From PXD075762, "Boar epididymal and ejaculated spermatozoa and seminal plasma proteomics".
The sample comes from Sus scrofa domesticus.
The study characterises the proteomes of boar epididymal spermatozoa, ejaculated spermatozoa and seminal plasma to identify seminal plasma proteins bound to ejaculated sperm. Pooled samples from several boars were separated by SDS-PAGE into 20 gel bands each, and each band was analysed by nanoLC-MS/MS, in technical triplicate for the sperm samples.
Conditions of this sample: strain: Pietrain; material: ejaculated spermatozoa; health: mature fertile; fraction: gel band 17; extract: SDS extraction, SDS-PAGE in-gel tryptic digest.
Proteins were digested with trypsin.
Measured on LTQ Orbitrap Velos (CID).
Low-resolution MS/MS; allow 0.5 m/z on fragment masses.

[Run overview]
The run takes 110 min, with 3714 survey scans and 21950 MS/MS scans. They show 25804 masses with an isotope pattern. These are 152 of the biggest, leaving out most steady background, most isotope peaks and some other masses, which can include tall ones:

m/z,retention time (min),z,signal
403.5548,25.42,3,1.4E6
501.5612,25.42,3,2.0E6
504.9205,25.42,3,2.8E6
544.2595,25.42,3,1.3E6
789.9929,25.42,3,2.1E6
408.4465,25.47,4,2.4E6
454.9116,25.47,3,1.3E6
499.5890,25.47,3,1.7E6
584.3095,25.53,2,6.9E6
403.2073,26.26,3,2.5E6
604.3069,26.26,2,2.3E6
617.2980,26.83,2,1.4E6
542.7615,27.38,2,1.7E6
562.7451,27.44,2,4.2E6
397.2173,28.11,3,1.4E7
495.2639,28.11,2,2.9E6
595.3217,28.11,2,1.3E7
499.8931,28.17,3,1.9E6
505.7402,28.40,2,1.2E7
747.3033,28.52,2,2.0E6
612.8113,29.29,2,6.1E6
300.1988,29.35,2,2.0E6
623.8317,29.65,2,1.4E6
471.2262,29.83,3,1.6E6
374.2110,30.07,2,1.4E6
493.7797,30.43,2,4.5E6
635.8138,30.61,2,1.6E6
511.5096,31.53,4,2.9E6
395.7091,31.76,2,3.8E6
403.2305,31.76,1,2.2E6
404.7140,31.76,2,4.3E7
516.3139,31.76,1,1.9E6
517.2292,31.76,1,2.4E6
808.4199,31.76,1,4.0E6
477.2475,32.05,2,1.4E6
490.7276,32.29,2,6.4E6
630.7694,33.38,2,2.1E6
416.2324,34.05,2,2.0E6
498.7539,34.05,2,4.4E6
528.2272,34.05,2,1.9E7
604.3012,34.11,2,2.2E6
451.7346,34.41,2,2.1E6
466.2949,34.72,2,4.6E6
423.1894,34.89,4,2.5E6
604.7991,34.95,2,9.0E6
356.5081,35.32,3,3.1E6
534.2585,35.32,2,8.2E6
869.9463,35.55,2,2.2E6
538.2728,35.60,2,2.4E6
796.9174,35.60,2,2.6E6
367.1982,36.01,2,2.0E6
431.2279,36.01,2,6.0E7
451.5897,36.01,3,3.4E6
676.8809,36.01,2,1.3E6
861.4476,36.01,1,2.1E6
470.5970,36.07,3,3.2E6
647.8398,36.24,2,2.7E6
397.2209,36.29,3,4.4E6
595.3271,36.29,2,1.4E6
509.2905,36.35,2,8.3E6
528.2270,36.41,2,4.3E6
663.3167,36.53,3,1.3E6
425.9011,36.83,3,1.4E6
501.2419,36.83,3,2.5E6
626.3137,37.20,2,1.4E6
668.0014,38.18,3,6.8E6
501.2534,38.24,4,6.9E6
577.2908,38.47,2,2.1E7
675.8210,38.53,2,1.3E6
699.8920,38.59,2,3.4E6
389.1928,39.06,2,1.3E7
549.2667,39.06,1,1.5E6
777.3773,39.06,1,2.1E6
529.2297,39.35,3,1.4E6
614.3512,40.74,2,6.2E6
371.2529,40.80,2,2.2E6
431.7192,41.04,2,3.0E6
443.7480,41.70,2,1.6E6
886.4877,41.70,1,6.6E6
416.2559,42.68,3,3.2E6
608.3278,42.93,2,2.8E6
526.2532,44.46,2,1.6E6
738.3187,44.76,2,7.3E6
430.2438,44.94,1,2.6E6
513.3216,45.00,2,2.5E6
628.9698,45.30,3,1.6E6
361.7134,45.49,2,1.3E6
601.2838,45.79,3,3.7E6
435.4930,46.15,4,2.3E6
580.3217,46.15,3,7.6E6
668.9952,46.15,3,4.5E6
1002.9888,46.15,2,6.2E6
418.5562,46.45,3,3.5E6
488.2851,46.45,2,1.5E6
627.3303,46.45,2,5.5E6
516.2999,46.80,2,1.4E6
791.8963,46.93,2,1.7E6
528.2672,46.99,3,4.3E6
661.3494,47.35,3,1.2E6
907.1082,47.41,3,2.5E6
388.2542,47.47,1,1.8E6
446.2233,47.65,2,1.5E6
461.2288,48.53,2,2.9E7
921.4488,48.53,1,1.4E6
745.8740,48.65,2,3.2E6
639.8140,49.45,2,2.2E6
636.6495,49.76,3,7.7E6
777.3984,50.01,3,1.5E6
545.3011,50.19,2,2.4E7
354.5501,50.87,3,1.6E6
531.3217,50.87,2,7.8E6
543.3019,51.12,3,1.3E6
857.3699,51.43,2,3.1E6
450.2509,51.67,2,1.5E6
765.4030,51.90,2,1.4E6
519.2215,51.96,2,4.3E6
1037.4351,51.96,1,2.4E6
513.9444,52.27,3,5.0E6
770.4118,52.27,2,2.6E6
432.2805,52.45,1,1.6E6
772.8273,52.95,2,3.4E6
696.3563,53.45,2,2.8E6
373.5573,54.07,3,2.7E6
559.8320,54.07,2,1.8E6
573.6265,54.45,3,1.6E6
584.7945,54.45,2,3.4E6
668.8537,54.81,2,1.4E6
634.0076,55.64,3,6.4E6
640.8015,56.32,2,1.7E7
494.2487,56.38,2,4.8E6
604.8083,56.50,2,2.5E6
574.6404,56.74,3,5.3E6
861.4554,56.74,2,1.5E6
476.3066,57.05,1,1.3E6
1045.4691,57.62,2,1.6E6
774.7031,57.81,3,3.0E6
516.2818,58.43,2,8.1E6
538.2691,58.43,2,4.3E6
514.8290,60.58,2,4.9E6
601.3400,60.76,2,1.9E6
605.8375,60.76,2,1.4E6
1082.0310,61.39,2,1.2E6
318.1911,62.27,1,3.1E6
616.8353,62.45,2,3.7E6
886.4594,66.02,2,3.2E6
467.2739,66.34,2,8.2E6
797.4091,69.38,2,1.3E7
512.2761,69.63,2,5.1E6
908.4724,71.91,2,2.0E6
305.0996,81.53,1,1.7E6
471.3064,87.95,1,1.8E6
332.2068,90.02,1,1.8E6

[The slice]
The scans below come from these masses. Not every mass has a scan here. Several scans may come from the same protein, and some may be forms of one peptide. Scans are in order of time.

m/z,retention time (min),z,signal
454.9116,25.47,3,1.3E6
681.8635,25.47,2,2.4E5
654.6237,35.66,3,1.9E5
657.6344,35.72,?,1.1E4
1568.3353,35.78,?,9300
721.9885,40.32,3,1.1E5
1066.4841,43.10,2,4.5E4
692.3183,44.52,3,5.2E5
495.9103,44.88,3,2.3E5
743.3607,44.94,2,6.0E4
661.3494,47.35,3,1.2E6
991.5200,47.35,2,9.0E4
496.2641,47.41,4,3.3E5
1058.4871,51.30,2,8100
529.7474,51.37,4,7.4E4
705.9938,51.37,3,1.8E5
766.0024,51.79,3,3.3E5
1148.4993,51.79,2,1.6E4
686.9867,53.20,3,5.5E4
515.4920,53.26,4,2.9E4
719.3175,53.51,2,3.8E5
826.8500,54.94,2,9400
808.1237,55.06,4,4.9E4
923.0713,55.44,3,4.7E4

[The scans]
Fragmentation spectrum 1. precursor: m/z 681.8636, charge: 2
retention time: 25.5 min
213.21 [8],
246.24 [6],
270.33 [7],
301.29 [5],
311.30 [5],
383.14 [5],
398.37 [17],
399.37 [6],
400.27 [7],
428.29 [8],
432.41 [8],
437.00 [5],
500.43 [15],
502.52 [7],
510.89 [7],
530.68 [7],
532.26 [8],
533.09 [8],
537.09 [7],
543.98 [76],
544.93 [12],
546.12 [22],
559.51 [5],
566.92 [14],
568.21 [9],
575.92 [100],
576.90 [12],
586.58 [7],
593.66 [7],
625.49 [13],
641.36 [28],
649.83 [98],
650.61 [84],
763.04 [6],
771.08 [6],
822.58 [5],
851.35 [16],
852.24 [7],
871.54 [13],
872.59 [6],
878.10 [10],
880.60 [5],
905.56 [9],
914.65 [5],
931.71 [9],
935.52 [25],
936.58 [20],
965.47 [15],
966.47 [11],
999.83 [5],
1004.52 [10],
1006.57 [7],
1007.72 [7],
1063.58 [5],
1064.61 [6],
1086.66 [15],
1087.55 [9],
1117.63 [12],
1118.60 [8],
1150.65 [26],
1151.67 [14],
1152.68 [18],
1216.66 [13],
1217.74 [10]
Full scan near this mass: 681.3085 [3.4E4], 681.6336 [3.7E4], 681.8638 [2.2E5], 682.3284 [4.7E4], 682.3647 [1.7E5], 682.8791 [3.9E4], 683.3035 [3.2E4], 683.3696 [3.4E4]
Annotation: {"y2 +VK": 246.24, "y3 +W": 432.41, "y8": 935.52, "y9 +A": 1006.57, "y10 +G": 1063.58, "y10++": 532.26, "y11 +S": 1150.65, "y11++": 575.92, "y12++ +V": 625.49, "b2 +IV": 213.21, "b5 +SGA": 428.29, "b11": 1117.63, "b12 +V": 1216.66, "y11-H2O++": 566.92, "a5": 400.27, "b11 13C": 1118.60, "y11 13C": 1151.67, "b12 13C": 1217.74}
Top hit: IVSGAGGM[+15.9949]KNWVK
Reliability: 0.99

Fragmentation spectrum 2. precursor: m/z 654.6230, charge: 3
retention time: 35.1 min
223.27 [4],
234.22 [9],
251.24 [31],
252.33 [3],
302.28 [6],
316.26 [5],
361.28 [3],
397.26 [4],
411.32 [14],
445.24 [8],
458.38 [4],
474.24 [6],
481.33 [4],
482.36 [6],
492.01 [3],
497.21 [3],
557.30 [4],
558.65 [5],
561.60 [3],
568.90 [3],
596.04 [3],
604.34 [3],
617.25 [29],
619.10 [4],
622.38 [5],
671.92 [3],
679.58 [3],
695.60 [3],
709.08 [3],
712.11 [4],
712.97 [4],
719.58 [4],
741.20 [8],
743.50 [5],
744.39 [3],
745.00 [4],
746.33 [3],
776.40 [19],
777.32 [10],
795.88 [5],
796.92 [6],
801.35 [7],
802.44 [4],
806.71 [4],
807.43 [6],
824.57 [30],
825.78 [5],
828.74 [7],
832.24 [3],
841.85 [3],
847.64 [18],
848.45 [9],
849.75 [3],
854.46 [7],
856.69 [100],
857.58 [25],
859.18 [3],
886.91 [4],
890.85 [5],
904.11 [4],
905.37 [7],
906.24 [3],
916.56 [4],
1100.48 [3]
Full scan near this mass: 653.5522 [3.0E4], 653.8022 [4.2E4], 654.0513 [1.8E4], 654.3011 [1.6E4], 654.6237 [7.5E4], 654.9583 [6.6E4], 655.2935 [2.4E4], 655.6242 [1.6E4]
Annotation: {"y2 +C[+57.0215]H": 316.26, "y4 +TG": 474.24, "y6 +WM[+15.9949]": 807.43, "y12++": 741.20, "y13++ +A": 776.40, "y14++ +C[+57.0215]": 856.69, "y15+++ +H": 617.25, "b2 +LH": 251.24, "b3 +C[+57.0215]": 411.32, "b4 +A": 482.36, "b12++": 745.00, "b15++ +TGC[+57.0215]": 904.11, "y14-H2O++": 847.64, "b2-NH3": 234.22, "a2": 223.27}
Top hit: LHC[+57.0215]AGRPLSYWM[+15.9949]TGC[+57.0215]H
Reliability: 0.70
Close rivals: LHC[+57.0215]AGRPLSYW[+15.9949]MTGC[+57.0215]H (0.30)
Same sequence; the site is what is uncertain.

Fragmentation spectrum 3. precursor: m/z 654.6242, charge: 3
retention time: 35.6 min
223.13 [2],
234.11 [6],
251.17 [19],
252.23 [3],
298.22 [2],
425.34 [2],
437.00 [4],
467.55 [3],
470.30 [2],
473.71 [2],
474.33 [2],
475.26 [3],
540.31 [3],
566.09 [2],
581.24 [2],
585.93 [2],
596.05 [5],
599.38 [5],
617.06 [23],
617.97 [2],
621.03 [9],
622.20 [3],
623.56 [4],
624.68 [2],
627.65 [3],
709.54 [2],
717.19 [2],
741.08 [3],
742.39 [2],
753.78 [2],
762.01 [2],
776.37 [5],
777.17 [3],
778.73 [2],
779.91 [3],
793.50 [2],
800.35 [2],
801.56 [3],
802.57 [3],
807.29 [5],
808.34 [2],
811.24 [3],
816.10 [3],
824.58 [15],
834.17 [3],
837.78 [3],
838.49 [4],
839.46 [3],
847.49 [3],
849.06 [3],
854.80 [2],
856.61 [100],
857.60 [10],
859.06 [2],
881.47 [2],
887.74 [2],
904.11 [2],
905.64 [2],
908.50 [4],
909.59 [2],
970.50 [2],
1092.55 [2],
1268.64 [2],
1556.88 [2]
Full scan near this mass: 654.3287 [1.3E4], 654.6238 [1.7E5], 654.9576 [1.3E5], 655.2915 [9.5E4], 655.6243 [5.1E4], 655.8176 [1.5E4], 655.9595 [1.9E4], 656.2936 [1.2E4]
Annotation: {"y4": 474.33, "y5 +M[+15.9949]": 621.03, "y6 +W": 807.29, "y9++ +LSY": 585.93, "y12++ +GRP": 741.08, "y13++ +A": 776.37, "y14++ +C[+57.0215]": 856.61, "y15+++ +H": 617.06, "b2 +LH": 251.17, "b8": 905.64, "b15++": 904.11, "y14-H2O++": 847.49, "y5 13C": 622.20, "y6 13C": 808.34}
Top hit: LHC[+57.0215]AGRPLSYWM[+15.9949]TGC[+57.0215]H
Reliability: 0.95

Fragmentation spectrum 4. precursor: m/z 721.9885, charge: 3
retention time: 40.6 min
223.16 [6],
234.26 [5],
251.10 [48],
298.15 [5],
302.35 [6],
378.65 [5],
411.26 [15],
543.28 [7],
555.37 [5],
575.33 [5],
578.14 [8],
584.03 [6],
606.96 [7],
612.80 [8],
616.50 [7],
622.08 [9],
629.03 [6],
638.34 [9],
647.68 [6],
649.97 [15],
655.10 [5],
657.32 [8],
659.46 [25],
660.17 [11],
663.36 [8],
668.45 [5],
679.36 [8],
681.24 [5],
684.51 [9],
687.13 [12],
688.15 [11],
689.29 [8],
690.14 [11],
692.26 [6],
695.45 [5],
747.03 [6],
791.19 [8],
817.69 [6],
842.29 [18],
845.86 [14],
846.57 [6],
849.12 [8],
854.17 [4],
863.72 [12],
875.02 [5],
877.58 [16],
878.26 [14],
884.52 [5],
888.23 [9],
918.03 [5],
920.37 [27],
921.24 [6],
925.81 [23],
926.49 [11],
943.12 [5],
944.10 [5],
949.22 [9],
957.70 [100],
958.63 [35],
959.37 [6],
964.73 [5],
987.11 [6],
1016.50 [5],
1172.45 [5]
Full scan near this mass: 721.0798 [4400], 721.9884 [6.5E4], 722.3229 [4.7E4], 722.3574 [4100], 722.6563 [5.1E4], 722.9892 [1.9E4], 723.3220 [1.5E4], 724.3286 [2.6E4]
Compared with scan 3, this peptide measures about 202.09 Da heavier. Shared peaks include that scan's b2. Moved by the same mass, divided by the ion's charge: scan 3's y12++ to 842.29 (y14++ here), y13++ to 877.58 (y15++ here), y14++ to 957.70 (y16++ here), y15+++ to 684.51 (y17+++ here).
Annotation: {"y5": 543.28, "y7 +M[+15.9949]T": 791.19, "y9 +YW[+31.9898]": 1172.45, "y14++": 842.29, "y15++ +A": 877.58, "y16++ +C[+57.0215]": 957.70, "y17+++ +H": 684.51, "b2 +LH": 251.10, "b3 +C[+57.0215]": 411.26, "b6 +AGR": 695.45, "b15++": 920.37, "b16+++ +H": 659.46, "a2": 223.16, "b10++ or y9-H2O++": 578.14, "y11++ or b11++": 687.13}
Top hit: LHC[+57.0215]AGRPLSYW[+31.9898]M[+15.9949]TGC[+57.0215]HLG
Reliability: 0.80
Close rivals: something else (0.20)

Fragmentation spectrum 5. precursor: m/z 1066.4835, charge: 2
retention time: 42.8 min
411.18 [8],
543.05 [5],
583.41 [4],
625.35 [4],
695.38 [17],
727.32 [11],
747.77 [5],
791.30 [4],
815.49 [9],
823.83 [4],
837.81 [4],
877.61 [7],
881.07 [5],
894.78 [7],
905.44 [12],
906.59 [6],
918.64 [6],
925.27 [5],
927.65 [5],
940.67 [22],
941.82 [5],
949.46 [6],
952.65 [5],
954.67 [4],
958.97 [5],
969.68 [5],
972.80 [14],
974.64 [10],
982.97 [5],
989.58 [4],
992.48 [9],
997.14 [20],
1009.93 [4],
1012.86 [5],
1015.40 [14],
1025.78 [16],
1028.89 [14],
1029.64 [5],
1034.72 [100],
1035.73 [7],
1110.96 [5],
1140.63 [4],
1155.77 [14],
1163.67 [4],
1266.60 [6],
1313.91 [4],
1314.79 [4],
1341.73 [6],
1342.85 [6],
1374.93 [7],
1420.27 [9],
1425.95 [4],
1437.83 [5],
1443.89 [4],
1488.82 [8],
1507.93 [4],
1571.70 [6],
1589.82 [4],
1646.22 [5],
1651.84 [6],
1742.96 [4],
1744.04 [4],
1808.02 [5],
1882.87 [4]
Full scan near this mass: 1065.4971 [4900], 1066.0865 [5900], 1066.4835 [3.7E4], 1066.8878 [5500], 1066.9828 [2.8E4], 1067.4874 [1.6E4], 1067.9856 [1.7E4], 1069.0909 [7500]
Annotation: {"y7": 791.30, "y17++": 1009.93, "b3 +LHC[+57.0215]": 411.18, "b6 +AGR": 695.38, "b8 +PL": 905.44, "b9 +S": 992.48, "b10 +Y": 1155.77, "b11 +W": 1341.73, "b12 +M[+15.9949]": 1488.82, "b13 +T": 1589.82, "b16++ +GC[+57.0215]H": 972.80, "b17++ +L": 1028.89, "b9-H2O": 974.64, "b13-H2O": 1571.70, "a8": 877.61, "b8 13C": 906.59, "b11 13C": 1342.85}
Top hit: LHC[+57.0215]AGRPLSYWM[+15.9949]TGC[+57.0215]HLG
Reliability: 0.99

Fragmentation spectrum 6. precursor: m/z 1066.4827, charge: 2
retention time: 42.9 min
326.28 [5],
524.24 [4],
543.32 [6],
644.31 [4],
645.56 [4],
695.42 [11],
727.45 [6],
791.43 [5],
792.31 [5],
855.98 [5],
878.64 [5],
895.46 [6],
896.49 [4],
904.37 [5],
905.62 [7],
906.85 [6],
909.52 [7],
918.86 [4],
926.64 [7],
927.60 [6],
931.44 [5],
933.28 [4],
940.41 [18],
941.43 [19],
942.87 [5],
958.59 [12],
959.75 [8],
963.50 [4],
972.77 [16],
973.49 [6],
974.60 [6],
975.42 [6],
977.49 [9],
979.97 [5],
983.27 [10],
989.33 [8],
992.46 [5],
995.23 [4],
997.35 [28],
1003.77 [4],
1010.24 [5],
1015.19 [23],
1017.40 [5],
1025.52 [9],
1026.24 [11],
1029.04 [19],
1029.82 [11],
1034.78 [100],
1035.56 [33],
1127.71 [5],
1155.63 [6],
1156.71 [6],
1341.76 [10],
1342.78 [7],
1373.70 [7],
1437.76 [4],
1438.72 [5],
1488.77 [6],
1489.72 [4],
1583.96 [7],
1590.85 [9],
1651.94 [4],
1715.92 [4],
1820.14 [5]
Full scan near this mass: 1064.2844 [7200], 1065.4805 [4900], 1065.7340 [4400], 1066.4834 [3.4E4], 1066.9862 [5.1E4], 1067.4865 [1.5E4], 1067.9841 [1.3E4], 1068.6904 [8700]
Same precursor as scan 5 and at about the same time. Recurring here: scan 5's b9, b10, b11, b12, b16++, b17++, y7 and y17++.
Annotation: {"y3 +HLG": 326.28, "y5 +GC[+57.0215]": 543.32, "y6 +T": 644.31, "y7 +M[+15.9949]": 791.43, "y8 +W": 977.49, "y12": 1437.76, "y16++": 941.43, "y17++ +H": 1010.24, "b6": 695.42, "b8 +PL": 905.62, "b9 +S": 992.46, "b10 +Y": 1155.63, "b11 +W": 1341.76, "b12 +M[+15.9949]": 1488.77, "b16++": 972.77, "b17++ +L": 1029.04, "b9-NH3": 975.42, "a10": 1127.71, "b11 13C": 1342.78, "b12 13C": 1489.72}
Top hit: LHC[+57.0215]AGRPLSYWM[+15.9949]TGC[+57.0215]HLG
Reliability: 0.99

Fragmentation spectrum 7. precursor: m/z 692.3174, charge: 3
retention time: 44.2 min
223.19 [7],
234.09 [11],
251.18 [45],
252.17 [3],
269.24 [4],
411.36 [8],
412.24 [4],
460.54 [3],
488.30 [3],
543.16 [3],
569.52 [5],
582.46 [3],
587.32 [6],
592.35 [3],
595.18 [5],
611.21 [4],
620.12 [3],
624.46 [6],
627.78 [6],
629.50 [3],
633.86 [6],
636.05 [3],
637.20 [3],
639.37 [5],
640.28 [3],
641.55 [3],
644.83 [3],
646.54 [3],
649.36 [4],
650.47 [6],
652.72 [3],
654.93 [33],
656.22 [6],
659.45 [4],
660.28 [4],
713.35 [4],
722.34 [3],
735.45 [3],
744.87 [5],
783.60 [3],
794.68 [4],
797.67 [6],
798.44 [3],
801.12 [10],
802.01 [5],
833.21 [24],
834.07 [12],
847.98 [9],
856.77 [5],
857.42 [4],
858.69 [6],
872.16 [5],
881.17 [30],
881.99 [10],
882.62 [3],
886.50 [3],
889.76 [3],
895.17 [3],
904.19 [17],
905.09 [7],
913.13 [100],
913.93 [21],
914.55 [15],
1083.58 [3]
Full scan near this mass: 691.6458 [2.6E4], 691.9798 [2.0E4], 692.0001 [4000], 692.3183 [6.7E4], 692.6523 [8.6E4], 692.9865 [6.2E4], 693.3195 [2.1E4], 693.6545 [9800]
Relative to scan 6, this peptide measures about 57.02 Da lighter. Shifted by that mass, divided by the ion's charge: scan 6's y3 to 269.24 (y2 here), y6 to 587.32 (y5 here), y16++ to 913.13 (y15++ here).
Annotation: {"y2 +HL": 269.24, "y5 +TGC[+57.0215]": 587.32, "y8 +YWM[+15.9949]": 1083.58, "y14++": 833.21, "y15++ +C[+57.0215]": 913.13, "y16+++ +H": 654.93, "b2 +LH": 251.18, "b3 +C[+57.0215]": 411.36, "b12++": 744.87, "a2": 223.19, "b15++ or y15-H2O++": 904.19}
Top hit: LHC[+57.0215]AGRPLSYWM[+15.9949]TGC[+57.0215]HL
Reliability: 0.85
Close rivals: LHC[+57.0215]AGRPLSYW[+15.9949]MTGC[+57.0215]HL (0.10)
Same sequence; the site is what is uncertain.

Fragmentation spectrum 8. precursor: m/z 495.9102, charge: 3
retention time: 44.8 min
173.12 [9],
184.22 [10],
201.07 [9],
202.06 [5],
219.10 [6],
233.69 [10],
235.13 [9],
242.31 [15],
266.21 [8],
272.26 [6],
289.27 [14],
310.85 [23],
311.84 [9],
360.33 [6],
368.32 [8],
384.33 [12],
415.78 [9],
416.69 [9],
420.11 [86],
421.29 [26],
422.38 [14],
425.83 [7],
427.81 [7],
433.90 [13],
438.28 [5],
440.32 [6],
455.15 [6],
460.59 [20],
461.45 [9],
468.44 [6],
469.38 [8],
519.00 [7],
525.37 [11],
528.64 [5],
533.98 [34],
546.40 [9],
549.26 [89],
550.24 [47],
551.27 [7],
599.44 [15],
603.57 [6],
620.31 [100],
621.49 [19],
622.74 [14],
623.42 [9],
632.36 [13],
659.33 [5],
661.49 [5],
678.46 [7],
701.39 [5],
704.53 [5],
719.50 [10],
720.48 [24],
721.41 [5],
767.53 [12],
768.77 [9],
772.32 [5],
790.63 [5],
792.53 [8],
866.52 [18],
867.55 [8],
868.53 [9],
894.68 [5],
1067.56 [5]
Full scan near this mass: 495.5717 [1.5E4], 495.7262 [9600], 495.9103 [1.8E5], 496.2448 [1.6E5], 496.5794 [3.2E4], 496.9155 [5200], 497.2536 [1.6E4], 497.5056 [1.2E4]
Annotation: {"y2 +NR": 289.27, "y3 +M": 420.11, "y4 +E": 549.26, "y5 +A": 620.31, "y5++": 310.85, "y6 +F": 767.53, "y6++": 384.33, "y7++ +S": 427.81, "y10++ +FNE": 622.74, "b2 +LK": 242.31, "b5 +FNE": 632.36, "b6 +S": 719.50, "b6++": 360.33, "b7 +F": 866.52, "b7++": 433.90, "b8++ +A": 469.38, "b9++ +E": 533.98, "b10++ +M": 599.44, "y2-NH3": 272.26, "b6-H2O": 701.39, "y3 13C": 421.29, "y5 13C": 621.49, "b7 13C": 867.55}
Top hit: LKFNESFAEMNR
Reliability: 0.99

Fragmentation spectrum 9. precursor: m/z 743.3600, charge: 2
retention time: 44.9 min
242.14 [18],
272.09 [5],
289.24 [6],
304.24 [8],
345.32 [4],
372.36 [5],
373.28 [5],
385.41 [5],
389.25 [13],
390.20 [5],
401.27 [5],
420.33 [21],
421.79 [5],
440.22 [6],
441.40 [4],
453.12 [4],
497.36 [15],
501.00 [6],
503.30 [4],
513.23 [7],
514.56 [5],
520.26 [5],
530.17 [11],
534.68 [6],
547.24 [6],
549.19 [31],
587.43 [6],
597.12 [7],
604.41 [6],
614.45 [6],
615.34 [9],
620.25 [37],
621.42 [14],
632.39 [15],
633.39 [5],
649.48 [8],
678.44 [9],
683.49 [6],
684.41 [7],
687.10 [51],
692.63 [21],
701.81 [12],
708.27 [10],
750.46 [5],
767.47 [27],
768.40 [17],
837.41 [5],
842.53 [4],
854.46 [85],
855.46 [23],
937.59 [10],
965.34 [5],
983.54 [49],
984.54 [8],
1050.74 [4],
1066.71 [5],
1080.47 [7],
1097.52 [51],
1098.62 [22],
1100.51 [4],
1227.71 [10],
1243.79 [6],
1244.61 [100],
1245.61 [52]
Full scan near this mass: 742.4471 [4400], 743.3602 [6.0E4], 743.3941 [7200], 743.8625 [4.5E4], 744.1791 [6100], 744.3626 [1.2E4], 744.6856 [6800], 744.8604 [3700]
Same neutral mass as scan 8, at another charge and at about the same time. The peaks in common include that scan's b2, b5, y2, y3, y4, y5 and y6.
Annotation: {"y2 +NR": 289.24, "y3 +M": 420.33, "y4 +E": 549.19, "y5 +A": 620.25, "y6 +F": 767.47, "y7 +S": 854.46, "y8 +E": 983.54, "y9 +N": 1097.52, "y10 +F": 1244.61, "y11++ +K": 687.10, "b2 +LK": 242.14, "b3 +F": 389.25, "b4 +N": 503.30, "b5 +E": 632.39, "b8 +SFA": 937.59, "b9 +E": 1066.71, "y6-NH3": 750.46, "y7-NH3": 837.41, "y8-H2O": 965.34, "y9-NH3": 1080.47, "y10-NH3": 1227.71, "b3-NH3": 372.36, "b5-H2O": 614.45, "b5-NH3": 615.34, "a5": 604.41, "y5 13C": 621.42, "b5 13C": 633.39, "y6 13C": 768.40, "y7 13C": 855.46, "y8 13C": 984.54, "y9 13C": 1098.62, "y10 13C": 1245.61}
Top hit: LKFNESFAEMNR
Reliability: 0.99

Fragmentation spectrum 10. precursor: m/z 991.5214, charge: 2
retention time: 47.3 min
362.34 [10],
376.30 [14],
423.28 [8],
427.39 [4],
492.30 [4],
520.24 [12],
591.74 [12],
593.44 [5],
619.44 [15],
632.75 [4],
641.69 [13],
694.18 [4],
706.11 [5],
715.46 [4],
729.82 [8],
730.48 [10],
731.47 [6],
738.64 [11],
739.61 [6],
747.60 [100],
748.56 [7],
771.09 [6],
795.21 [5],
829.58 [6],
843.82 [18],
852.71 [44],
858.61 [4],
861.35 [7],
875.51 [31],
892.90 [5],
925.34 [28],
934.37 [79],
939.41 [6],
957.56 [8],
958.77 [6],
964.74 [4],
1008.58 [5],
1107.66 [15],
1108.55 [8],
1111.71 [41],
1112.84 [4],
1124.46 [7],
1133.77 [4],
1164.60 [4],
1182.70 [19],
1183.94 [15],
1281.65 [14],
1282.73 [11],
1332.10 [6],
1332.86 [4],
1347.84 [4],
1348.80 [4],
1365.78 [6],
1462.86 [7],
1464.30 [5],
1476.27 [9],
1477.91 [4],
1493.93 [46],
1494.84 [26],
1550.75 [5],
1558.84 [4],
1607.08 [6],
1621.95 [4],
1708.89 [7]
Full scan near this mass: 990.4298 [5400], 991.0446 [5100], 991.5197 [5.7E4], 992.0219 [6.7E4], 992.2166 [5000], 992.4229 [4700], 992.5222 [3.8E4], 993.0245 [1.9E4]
Annotation: {"y3 +SQK": 362.34, "y5 +SA": 520.24, "y8 +KNL": 875.51, "y10 +HV": 1111.71, "y11 +A": 1182.70, "y11++": 591.74, "y12 +V": 1281.65, "y12++": 641.69, "y14 +PD": 1493.93, "y15 +L": 1607.08, "y16++ +P": 852.71, "y17++ +Y": 934.37, "b3 +DYP": 376.30, "b9": 1008.58, "b10 +V": 1107.66, "b13 +KNL": 1462.86, "y7-NH3": 730.48, "y8-NH3": 858.61, "y9-NH3": 957.56, "y11-H2O": 1164.60, "y14-H2O++": 738.64, "y16-H2O++": 843.82, "y17-H2O++": 925.34, "y7 or y14++": 747.60, "y7-NH3 13C": 731.47, "b10 13C": 1108.55, "y10 13C": 1112.84, "y12 13C": 1282.73, "y14 13C": 1494.84}
Top hit: DYPLPDVAHVKNLSASQK
Reliability: 0.99

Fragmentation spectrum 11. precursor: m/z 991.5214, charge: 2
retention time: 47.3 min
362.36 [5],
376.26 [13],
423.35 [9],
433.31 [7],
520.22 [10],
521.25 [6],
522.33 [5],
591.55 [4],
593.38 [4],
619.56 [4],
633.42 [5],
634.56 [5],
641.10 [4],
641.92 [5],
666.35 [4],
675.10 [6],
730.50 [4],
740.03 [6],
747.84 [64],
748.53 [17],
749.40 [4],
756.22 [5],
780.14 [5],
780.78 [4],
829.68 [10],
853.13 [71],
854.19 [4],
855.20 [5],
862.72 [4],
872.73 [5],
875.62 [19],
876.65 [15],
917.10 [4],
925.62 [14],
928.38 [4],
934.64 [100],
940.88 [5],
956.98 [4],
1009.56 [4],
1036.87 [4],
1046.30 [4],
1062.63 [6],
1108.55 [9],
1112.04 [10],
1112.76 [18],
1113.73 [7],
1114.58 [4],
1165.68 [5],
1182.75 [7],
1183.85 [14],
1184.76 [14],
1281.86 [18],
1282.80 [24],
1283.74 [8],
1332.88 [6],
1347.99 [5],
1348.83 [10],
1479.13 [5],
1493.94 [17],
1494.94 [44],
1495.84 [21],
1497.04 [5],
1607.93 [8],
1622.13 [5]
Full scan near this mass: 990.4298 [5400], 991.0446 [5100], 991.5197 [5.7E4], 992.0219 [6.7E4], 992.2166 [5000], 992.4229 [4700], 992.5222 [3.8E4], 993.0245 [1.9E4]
The same precursor as scan 10 and at about the same time. Recurring here: scan 10's b3, y3, y5, y8, y11, y12 and y14.
Annotation: {"y3 +SQK": 362.36, "y4 +A": 433.31, "y5 +S": 520.22, "y6 +L": 633.42, "y8 +KN": 875.62, "y11 +AHV": 1182.75, "y12 +V": 1281.86, "y14 +PD": 1493.94, "y14++": 747.84, "b3 +DYP": 376.26, "y7-NH3": 730.50, "y11-NH3": 1165.68, "b12-NH3": 1332.88}
Top hit: DYPLPDVAHVKNLSASQK
Reliability: 0.99

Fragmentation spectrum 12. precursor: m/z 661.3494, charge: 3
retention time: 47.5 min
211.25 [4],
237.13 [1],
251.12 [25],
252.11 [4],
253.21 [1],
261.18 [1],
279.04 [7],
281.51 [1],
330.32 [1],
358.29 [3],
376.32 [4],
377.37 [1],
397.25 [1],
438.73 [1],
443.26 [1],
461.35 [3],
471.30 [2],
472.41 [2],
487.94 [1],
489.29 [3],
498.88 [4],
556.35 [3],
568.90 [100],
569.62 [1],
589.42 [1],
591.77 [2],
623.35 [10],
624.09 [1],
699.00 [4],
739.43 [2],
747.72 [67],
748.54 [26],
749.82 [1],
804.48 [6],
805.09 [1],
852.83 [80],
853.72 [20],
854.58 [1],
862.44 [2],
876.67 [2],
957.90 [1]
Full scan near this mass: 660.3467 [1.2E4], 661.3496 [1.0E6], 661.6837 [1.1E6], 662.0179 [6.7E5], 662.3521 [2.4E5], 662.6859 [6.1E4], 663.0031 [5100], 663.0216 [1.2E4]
Annotation: {"y10++": 556.35, "y13++ +DVA": 699.00, "y14+++ +P": 498.88, "y16++ +PL": 852.83, "y16+++": 568.90, "y17+++ +Y": 623.35, "b2 +DY": 279.04, "b3 +P": 376.32, "b4 +L": 489.29, "b3-H2O": 358.29, "a2": 251.12, "a4": 461.35, "y14++ or y7": 747.72, "b3 13C": 377.37}
Top hit: DYPLPDVAHVKNLSASQK
Reliability: 0.99

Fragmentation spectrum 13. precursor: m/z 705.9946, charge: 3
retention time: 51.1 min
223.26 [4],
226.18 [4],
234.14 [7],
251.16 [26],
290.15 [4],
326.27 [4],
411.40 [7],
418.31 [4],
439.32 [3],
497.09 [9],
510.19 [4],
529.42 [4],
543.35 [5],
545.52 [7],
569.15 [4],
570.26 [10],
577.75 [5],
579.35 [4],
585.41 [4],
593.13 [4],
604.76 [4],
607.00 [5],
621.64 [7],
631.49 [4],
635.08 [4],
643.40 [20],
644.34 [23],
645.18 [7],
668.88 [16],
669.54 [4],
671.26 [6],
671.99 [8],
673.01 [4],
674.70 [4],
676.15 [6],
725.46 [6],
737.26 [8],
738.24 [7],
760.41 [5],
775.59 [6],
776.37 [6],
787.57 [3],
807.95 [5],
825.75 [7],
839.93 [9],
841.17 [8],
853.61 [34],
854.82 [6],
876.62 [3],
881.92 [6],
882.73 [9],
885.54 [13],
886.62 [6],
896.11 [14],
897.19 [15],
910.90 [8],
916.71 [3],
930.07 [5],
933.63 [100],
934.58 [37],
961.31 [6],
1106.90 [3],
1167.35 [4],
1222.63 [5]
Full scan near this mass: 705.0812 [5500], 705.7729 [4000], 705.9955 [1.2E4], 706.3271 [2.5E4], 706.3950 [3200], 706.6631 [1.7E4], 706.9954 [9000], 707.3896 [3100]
Compared with scan 6, the neutral mass is about 15.99 Da lighter. Shared peaks include scan 6's y3, y5 and y6. Shifted by that mass, divided by the ion's charge: scan 6's y8 to 961.31, y16++ to 933.63.
Annotation: {"y3 +HLG": 326.27, "y5 +GC[+57.0215]": 543.35, "y6 +T": 644.34, "y8 +WM": 961.31, "y15++": 853.61, "y16++ +C[+57.0215]": 933.63, "b2 +LH": 251.16, "b3 +C[+57.0215]": 411.40, "b9++": 497.09, "b13++": 787.57, "b15++ +GC[+57.0215]": 896.11, "b16+++ +H": 643.40, "a2": 223.26, "y6 13C": 645.18}
Top hit: LHC[+57.0215]AGRPLSYWMTGC[+57.0215]HLG
Reliability: 0.90

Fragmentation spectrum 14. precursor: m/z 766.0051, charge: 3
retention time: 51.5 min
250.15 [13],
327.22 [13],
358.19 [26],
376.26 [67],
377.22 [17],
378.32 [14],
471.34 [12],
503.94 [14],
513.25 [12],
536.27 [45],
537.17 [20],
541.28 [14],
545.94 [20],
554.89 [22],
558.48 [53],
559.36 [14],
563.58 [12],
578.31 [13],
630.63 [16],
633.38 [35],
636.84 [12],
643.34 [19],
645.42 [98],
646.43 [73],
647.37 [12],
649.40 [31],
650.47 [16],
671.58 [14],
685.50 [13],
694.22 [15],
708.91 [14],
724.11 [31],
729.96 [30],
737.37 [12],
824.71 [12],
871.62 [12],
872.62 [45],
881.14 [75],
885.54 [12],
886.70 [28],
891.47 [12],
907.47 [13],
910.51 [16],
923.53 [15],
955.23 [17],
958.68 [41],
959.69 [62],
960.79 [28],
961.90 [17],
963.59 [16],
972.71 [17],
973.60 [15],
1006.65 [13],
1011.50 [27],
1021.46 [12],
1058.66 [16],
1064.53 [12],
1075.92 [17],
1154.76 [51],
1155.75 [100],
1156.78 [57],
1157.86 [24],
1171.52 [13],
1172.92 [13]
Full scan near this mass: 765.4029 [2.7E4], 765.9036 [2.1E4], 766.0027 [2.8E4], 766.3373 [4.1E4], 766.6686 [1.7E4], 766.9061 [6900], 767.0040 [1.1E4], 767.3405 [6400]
Annotation: {"y3 +TQK": 376.26, "y4 +C[+57.0215]": 536.27, "y5 +L": 649.40, "y7 +NF": 910.51, "y9 +C[+57.0215]T": 1171.52, "y10++ +T": 636.84, "b7": 737.37, "b8 +W": 923.53, "b10++ +TT": 563.58, "b11++ +C[+57.0215]": 643.34, "b12++ +T": 694.22, "b14++ +NF": 824.71, "b15++ +L": 881.14, "b18++ +C[+57.0215]TQ": 1075.92, "y3-H2O": 358.19, "b9-H2O++": 503.94, "y8 or b17++": 1011.50, "y3 13C": 377.22, "y4 13C": 537.17, "y5 13C": 650.47}
Top hit: HPSAPSC[+57.0215]WTTC[+57.0215]TNFLC[+57.0215]TQK
Reliability: 0.99

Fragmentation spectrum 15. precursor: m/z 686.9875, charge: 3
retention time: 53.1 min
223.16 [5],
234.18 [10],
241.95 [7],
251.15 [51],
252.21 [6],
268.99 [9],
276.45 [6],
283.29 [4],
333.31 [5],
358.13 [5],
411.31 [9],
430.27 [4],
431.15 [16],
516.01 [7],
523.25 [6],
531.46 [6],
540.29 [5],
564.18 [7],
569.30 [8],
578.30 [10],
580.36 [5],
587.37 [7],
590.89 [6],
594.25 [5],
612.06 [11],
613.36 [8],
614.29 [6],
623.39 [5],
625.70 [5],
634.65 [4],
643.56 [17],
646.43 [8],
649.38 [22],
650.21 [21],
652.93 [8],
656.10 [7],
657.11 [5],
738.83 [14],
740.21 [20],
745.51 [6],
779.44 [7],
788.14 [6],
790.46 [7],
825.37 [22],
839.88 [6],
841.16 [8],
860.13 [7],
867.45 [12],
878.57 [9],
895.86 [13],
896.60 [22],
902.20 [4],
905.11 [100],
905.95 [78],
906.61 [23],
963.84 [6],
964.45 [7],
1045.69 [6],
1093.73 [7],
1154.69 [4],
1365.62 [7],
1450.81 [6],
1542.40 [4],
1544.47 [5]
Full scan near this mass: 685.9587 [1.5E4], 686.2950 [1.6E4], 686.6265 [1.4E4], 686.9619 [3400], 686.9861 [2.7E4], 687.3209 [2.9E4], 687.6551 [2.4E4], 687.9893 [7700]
Against scan 7, the neutral mass is about 15.99 Da lighter. Recurring here: scan 7's b2, b3, y2 and y5. Shifted by that mass, divided by the ion's charge: scan 7's y14++ to 825.37, y15++ to 905.11, y16+++ to 649.38.
Annotation: {"y2 +HL": 268.99, "y5 +TGC[+57.0215]": 587.37, "y14++": 825.37, "y15++ +C[+57.0215]": 905.11, "y16+++ +H": 649.38, "b2 +LH": 251.15, "b3 +C[+57.0215]": 411.31, "a2": 223.16, "b16+++ or y16-H2O+++": 643.56, "b15++ or y15-H2O++": 895.86}
Top hit: LHC[+57.0215]AGRPLSYWMTGC[+57.0215]HL
Reliability: 0.99

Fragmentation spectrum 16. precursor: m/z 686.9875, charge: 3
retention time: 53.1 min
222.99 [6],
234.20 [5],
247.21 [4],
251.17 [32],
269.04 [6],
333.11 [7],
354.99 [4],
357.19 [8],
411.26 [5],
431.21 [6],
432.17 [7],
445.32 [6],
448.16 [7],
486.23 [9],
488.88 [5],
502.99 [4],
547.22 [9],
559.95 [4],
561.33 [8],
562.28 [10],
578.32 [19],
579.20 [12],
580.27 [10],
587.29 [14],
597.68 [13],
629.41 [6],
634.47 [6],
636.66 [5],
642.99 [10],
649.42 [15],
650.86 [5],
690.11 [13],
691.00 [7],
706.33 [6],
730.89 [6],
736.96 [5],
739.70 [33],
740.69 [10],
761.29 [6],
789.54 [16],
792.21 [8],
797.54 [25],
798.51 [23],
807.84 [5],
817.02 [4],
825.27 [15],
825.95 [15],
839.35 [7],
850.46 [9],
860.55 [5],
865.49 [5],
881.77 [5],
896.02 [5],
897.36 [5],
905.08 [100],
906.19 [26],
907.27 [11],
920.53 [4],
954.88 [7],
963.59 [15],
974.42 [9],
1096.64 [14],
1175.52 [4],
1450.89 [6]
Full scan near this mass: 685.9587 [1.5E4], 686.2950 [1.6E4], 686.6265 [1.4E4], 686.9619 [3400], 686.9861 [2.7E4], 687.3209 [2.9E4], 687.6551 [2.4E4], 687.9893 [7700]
The same precursor as scan 15 and at about the same time. Shared peaks include that scan's b2, y2, y5, y14++, y15++ and y16+++.
Annotation: {"y2 +HL": 269.04, "y4 +GC[+57.0215]": 486.23, "y5 +T": 587.29, "y10++": 634.47, "y13++ +GRP": 789.54, "y14++ +A": 825.27, "y15++ +C[+57.0215]": 905.08, "y16+++ +H": 649.42, "b2 +LH": 251.17, "b12++": 736.96, "b9-H2O": 974.42, "b15+++ or y15-H2O+++": 597.68}
Top hit: LHC[+57.0215]AGRPLSYWMTGC[+57.0215]HL
Reliability: 0.99

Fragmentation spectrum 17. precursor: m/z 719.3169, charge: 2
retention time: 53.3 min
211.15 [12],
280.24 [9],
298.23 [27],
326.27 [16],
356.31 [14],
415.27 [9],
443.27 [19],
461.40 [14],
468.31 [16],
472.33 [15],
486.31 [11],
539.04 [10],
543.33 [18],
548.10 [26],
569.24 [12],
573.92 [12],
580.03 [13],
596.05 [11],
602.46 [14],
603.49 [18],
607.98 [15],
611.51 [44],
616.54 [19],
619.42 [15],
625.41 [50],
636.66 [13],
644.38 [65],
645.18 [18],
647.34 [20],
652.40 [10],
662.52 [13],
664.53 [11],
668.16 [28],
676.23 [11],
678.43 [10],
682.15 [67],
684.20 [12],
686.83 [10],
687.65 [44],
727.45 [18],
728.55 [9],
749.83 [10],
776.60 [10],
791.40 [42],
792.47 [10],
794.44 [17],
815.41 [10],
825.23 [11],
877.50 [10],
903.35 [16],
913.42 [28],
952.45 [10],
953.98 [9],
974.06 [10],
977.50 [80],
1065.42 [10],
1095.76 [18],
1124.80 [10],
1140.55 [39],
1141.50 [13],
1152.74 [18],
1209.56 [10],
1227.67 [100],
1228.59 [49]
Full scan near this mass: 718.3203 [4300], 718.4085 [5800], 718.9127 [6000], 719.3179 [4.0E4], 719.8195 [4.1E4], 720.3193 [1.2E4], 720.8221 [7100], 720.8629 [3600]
Against scan 6, the neutral mass is about 694.33 Da lighter. The peaks in common include scan 6's y3, y5, y6, y7 and y8. Shifted by that mass: scan 6's b8 to 211.15 (b2 here), b9 to 298.23 (b3 here), b10 to 461.40 (b4 here), b11 to 647.34 (b5 here), b12 to 794.44 (b6 here).
Annotation: {"y3 +HLG": 326.27, "y4 +C[+57.0215]": 486.31, "y5 +G": 543.33, "y6 +T": 644.38, "y7 +M[+15.9949]": 791.40, "y8 +W": 977.50, "y9 +Y": 1140.55, "y10 +S": 1227.67, "b2 +PL": 211.15, "b3 +S": 298.23, "b4 +Y": 461.40, "b5 +W": 647.34, "b6 +M[+15.9949]": 794.44, "b8 +TG": 952.45, "b10++ +C[+57.0215]H": 625.41, "b11++ +L": 682.15, "y4-H2O": 468.31, "y10-H2O": 1209.56, "b3-H2O": 280.24, "b4-H2O": 443.27, "b7-H2O": 877.50, "a5": 619.42, "y6 13C": 645.18, "y7 13C": 792.47, "y9 13C": 1141.50, "y10 13C": 1228.59}
Top hit: PLSYWM[+15.9949]TGC[+57.0215]HLG
Reliability: 0.99

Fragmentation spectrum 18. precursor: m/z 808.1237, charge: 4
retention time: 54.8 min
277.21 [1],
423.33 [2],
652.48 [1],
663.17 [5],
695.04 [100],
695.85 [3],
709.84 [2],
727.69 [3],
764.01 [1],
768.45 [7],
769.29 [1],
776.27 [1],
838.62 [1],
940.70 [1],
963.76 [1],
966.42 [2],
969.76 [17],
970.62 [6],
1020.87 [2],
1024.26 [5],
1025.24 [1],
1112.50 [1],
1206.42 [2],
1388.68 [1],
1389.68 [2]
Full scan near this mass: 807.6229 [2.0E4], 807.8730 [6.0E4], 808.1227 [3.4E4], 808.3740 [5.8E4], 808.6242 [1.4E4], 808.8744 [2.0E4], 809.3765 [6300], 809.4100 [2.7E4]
Annotation: {"y17++": 969.76, "y27+++": 1024.26, "b12": 1389.68, "b12++": 695.04}
Top hit: C[+57.0215]RVAGM[+31.9898]GVC[+57.0215]RIPDTSHYVSFDGSYHAVR
Reliability: 0.35
Close rivals: something else (0.65)

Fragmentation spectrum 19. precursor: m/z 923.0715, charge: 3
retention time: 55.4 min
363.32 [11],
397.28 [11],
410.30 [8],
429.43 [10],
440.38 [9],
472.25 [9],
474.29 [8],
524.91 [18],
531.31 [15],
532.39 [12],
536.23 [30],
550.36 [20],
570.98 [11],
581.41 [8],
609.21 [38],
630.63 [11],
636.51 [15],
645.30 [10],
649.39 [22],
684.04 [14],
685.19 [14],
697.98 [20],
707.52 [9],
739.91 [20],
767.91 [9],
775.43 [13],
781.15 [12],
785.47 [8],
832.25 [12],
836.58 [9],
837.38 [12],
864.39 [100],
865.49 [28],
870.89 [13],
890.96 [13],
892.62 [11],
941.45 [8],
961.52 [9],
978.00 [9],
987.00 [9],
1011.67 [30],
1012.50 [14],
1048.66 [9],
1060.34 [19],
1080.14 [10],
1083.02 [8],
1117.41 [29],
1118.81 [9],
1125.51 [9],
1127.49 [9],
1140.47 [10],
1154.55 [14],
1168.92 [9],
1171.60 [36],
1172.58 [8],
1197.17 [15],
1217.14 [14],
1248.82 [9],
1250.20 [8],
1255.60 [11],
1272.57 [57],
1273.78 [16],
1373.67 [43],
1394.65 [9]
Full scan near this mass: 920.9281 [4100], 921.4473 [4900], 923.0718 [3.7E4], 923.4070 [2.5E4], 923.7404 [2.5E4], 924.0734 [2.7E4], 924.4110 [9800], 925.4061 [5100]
Compared with scan 14, the neutral mass is about 471.20 Da heavier. Recurring here: scan 14's y4, y5 and y9. Moved by the same mass: scan 14's b8 to 1394.65 (b12 here).
Annotation: {"y4": 536.23, "y5 +L": 649.39, "y9": 1171.60, "y10 +T": 1272.57, "y11 +T": 1373.67, "y18++": 1080.14, "b4": 472.25, "b5 +H": 609.21, "b7++ +PS": 397.28, "b8 +A": 864.39, "b9 +P": 961.52, "b10++ +S": 524.91, "b12 +C[+57.0215]W": 1394.65, "b12++": 697.98, "y9-NH3": 1154.55, "y10-NH3": 1255.60, "b7-H2O": 775.43, "a5": 581.41, "b8 13C": 865.49, "y9 13C": 1172.58}
Top hit: [+42.0106]-ADSRHPSAPSC[+57.0215]WTTC[+57.0215]TNFLC[+57.0215]TQK
Reliability: 0.99

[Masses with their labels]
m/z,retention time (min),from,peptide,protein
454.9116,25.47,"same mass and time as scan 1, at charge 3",IVSGAGGM[+15.9949]KNWVK,LYZL6
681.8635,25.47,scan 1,IVSGAGGM[+15.9949]KNWVK,LYZL6
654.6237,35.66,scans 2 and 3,LHC[+57.0215]AGRPLSYWM[+15.9949]TGC[+57.0215]H,LYZL6
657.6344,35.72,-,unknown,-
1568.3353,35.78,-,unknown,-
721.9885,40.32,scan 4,LHC[+57.0215]AGRPLSYW[+31.9898]M[+15.9949]TGC[+57.0215]HLG (uncertain),"LYZL6, if the peptide is right"
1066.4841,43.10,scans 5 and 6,LHC[+57.0215]AGRPLSYWM[+15.9949]TGC[+57.0215]HLG,LYZL6
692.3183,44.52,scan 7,LHC[+57.0215]AGRPLSYWM[+15.9949]TGC[+57.0215]HL (site uncertain),LYZL6
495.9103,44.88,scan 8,LKFNESFAEMNR,COX4I1
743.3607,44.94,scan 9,LKFNESFAEMNR,COX4I1
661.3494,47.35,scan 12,DYPLPDVAHVKNLSASQK,COX4I1
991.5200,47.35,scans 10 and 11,DYPLPDVAHVKNLSASQK,COX4I1
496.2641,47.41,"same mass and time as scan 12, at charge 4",DYPLPDVAHVKNLSASQK,COX4I1
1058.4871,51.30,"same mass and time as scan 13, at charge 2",LHC[+57.0215]AGRPLSYWMTGC[+57.0215]HLG,LYZL6
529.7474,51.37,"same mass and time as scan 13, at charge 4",LHC[+57.0215]AGRPLSYWMTGC[+57.0215]HLG,LYZL6
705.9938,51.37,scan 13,LHC[+57.0215]AGRPLSYWMTGC[+57.0215]HLG,LYZL6
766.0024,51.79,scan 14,HPSAPSC[+57.0215]WTTC[+57.0215]TNFLC[+57.0215]TQK,Proteolipid protein 2 (A0A8D1NYW4)
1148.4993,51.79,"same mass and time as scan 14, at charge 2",HPSAPSC[+57.0215]WTTC[+57.0215]TNFLC[+57.0215]TQK,Proteolipid protein 2 (A0A8D1NYW4)
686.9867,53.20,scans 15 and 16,LHC[+57.0215]AGRPLSYWMTGC[+57.0215]HL,LYZL6
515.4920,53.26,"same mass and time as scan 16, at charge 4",LHC[+57.0215]AGRPLSYWMTGC[+57.0215]HL,LYZL6
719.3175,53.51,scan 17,PLSYWM[+15.9949]TGC[+57.0215]HLG,LYZL6
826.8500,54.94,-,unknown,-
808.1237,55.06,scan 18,C[+57.0215]RVAGM[+31.9898]GVC[+57.0215]RIPDTSHYVSFDGSYHAVR (only a guess),"ZAN, if the peptide is right"
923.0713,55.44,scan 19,[+42.0106]-ADSRHPSAPSC[+57.0215]WTTC[+57.0215]TNFLC[+57.0215]TQK,Proteolipid protein 2 (A0A8D1NYW4)

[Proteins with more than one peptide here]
- Scans 1, 2, 3, 5, 6, 7, 13, 15, 16 and 17: 5 peptides of Lysozyme like 6 (LYZL6, A0A8D0MBH6). These scans cover residues 116-128 and 131-148 of its 148 residues. Scan 4 may belong here too.
- Scans 8, 9, 10, 11 and 12: 2 peptides of Cytochrome c oxidase subunit 4 (COX4I1, A0A5G2QPD2). These scans cover residues 77-94 and 118-129 of its 203 residues.
- Scans 14 and 19: 2 peptides of Proteolipid protein 2 (A0A8D1NYW4). These scans cover residues 2-24 of its 137 residues.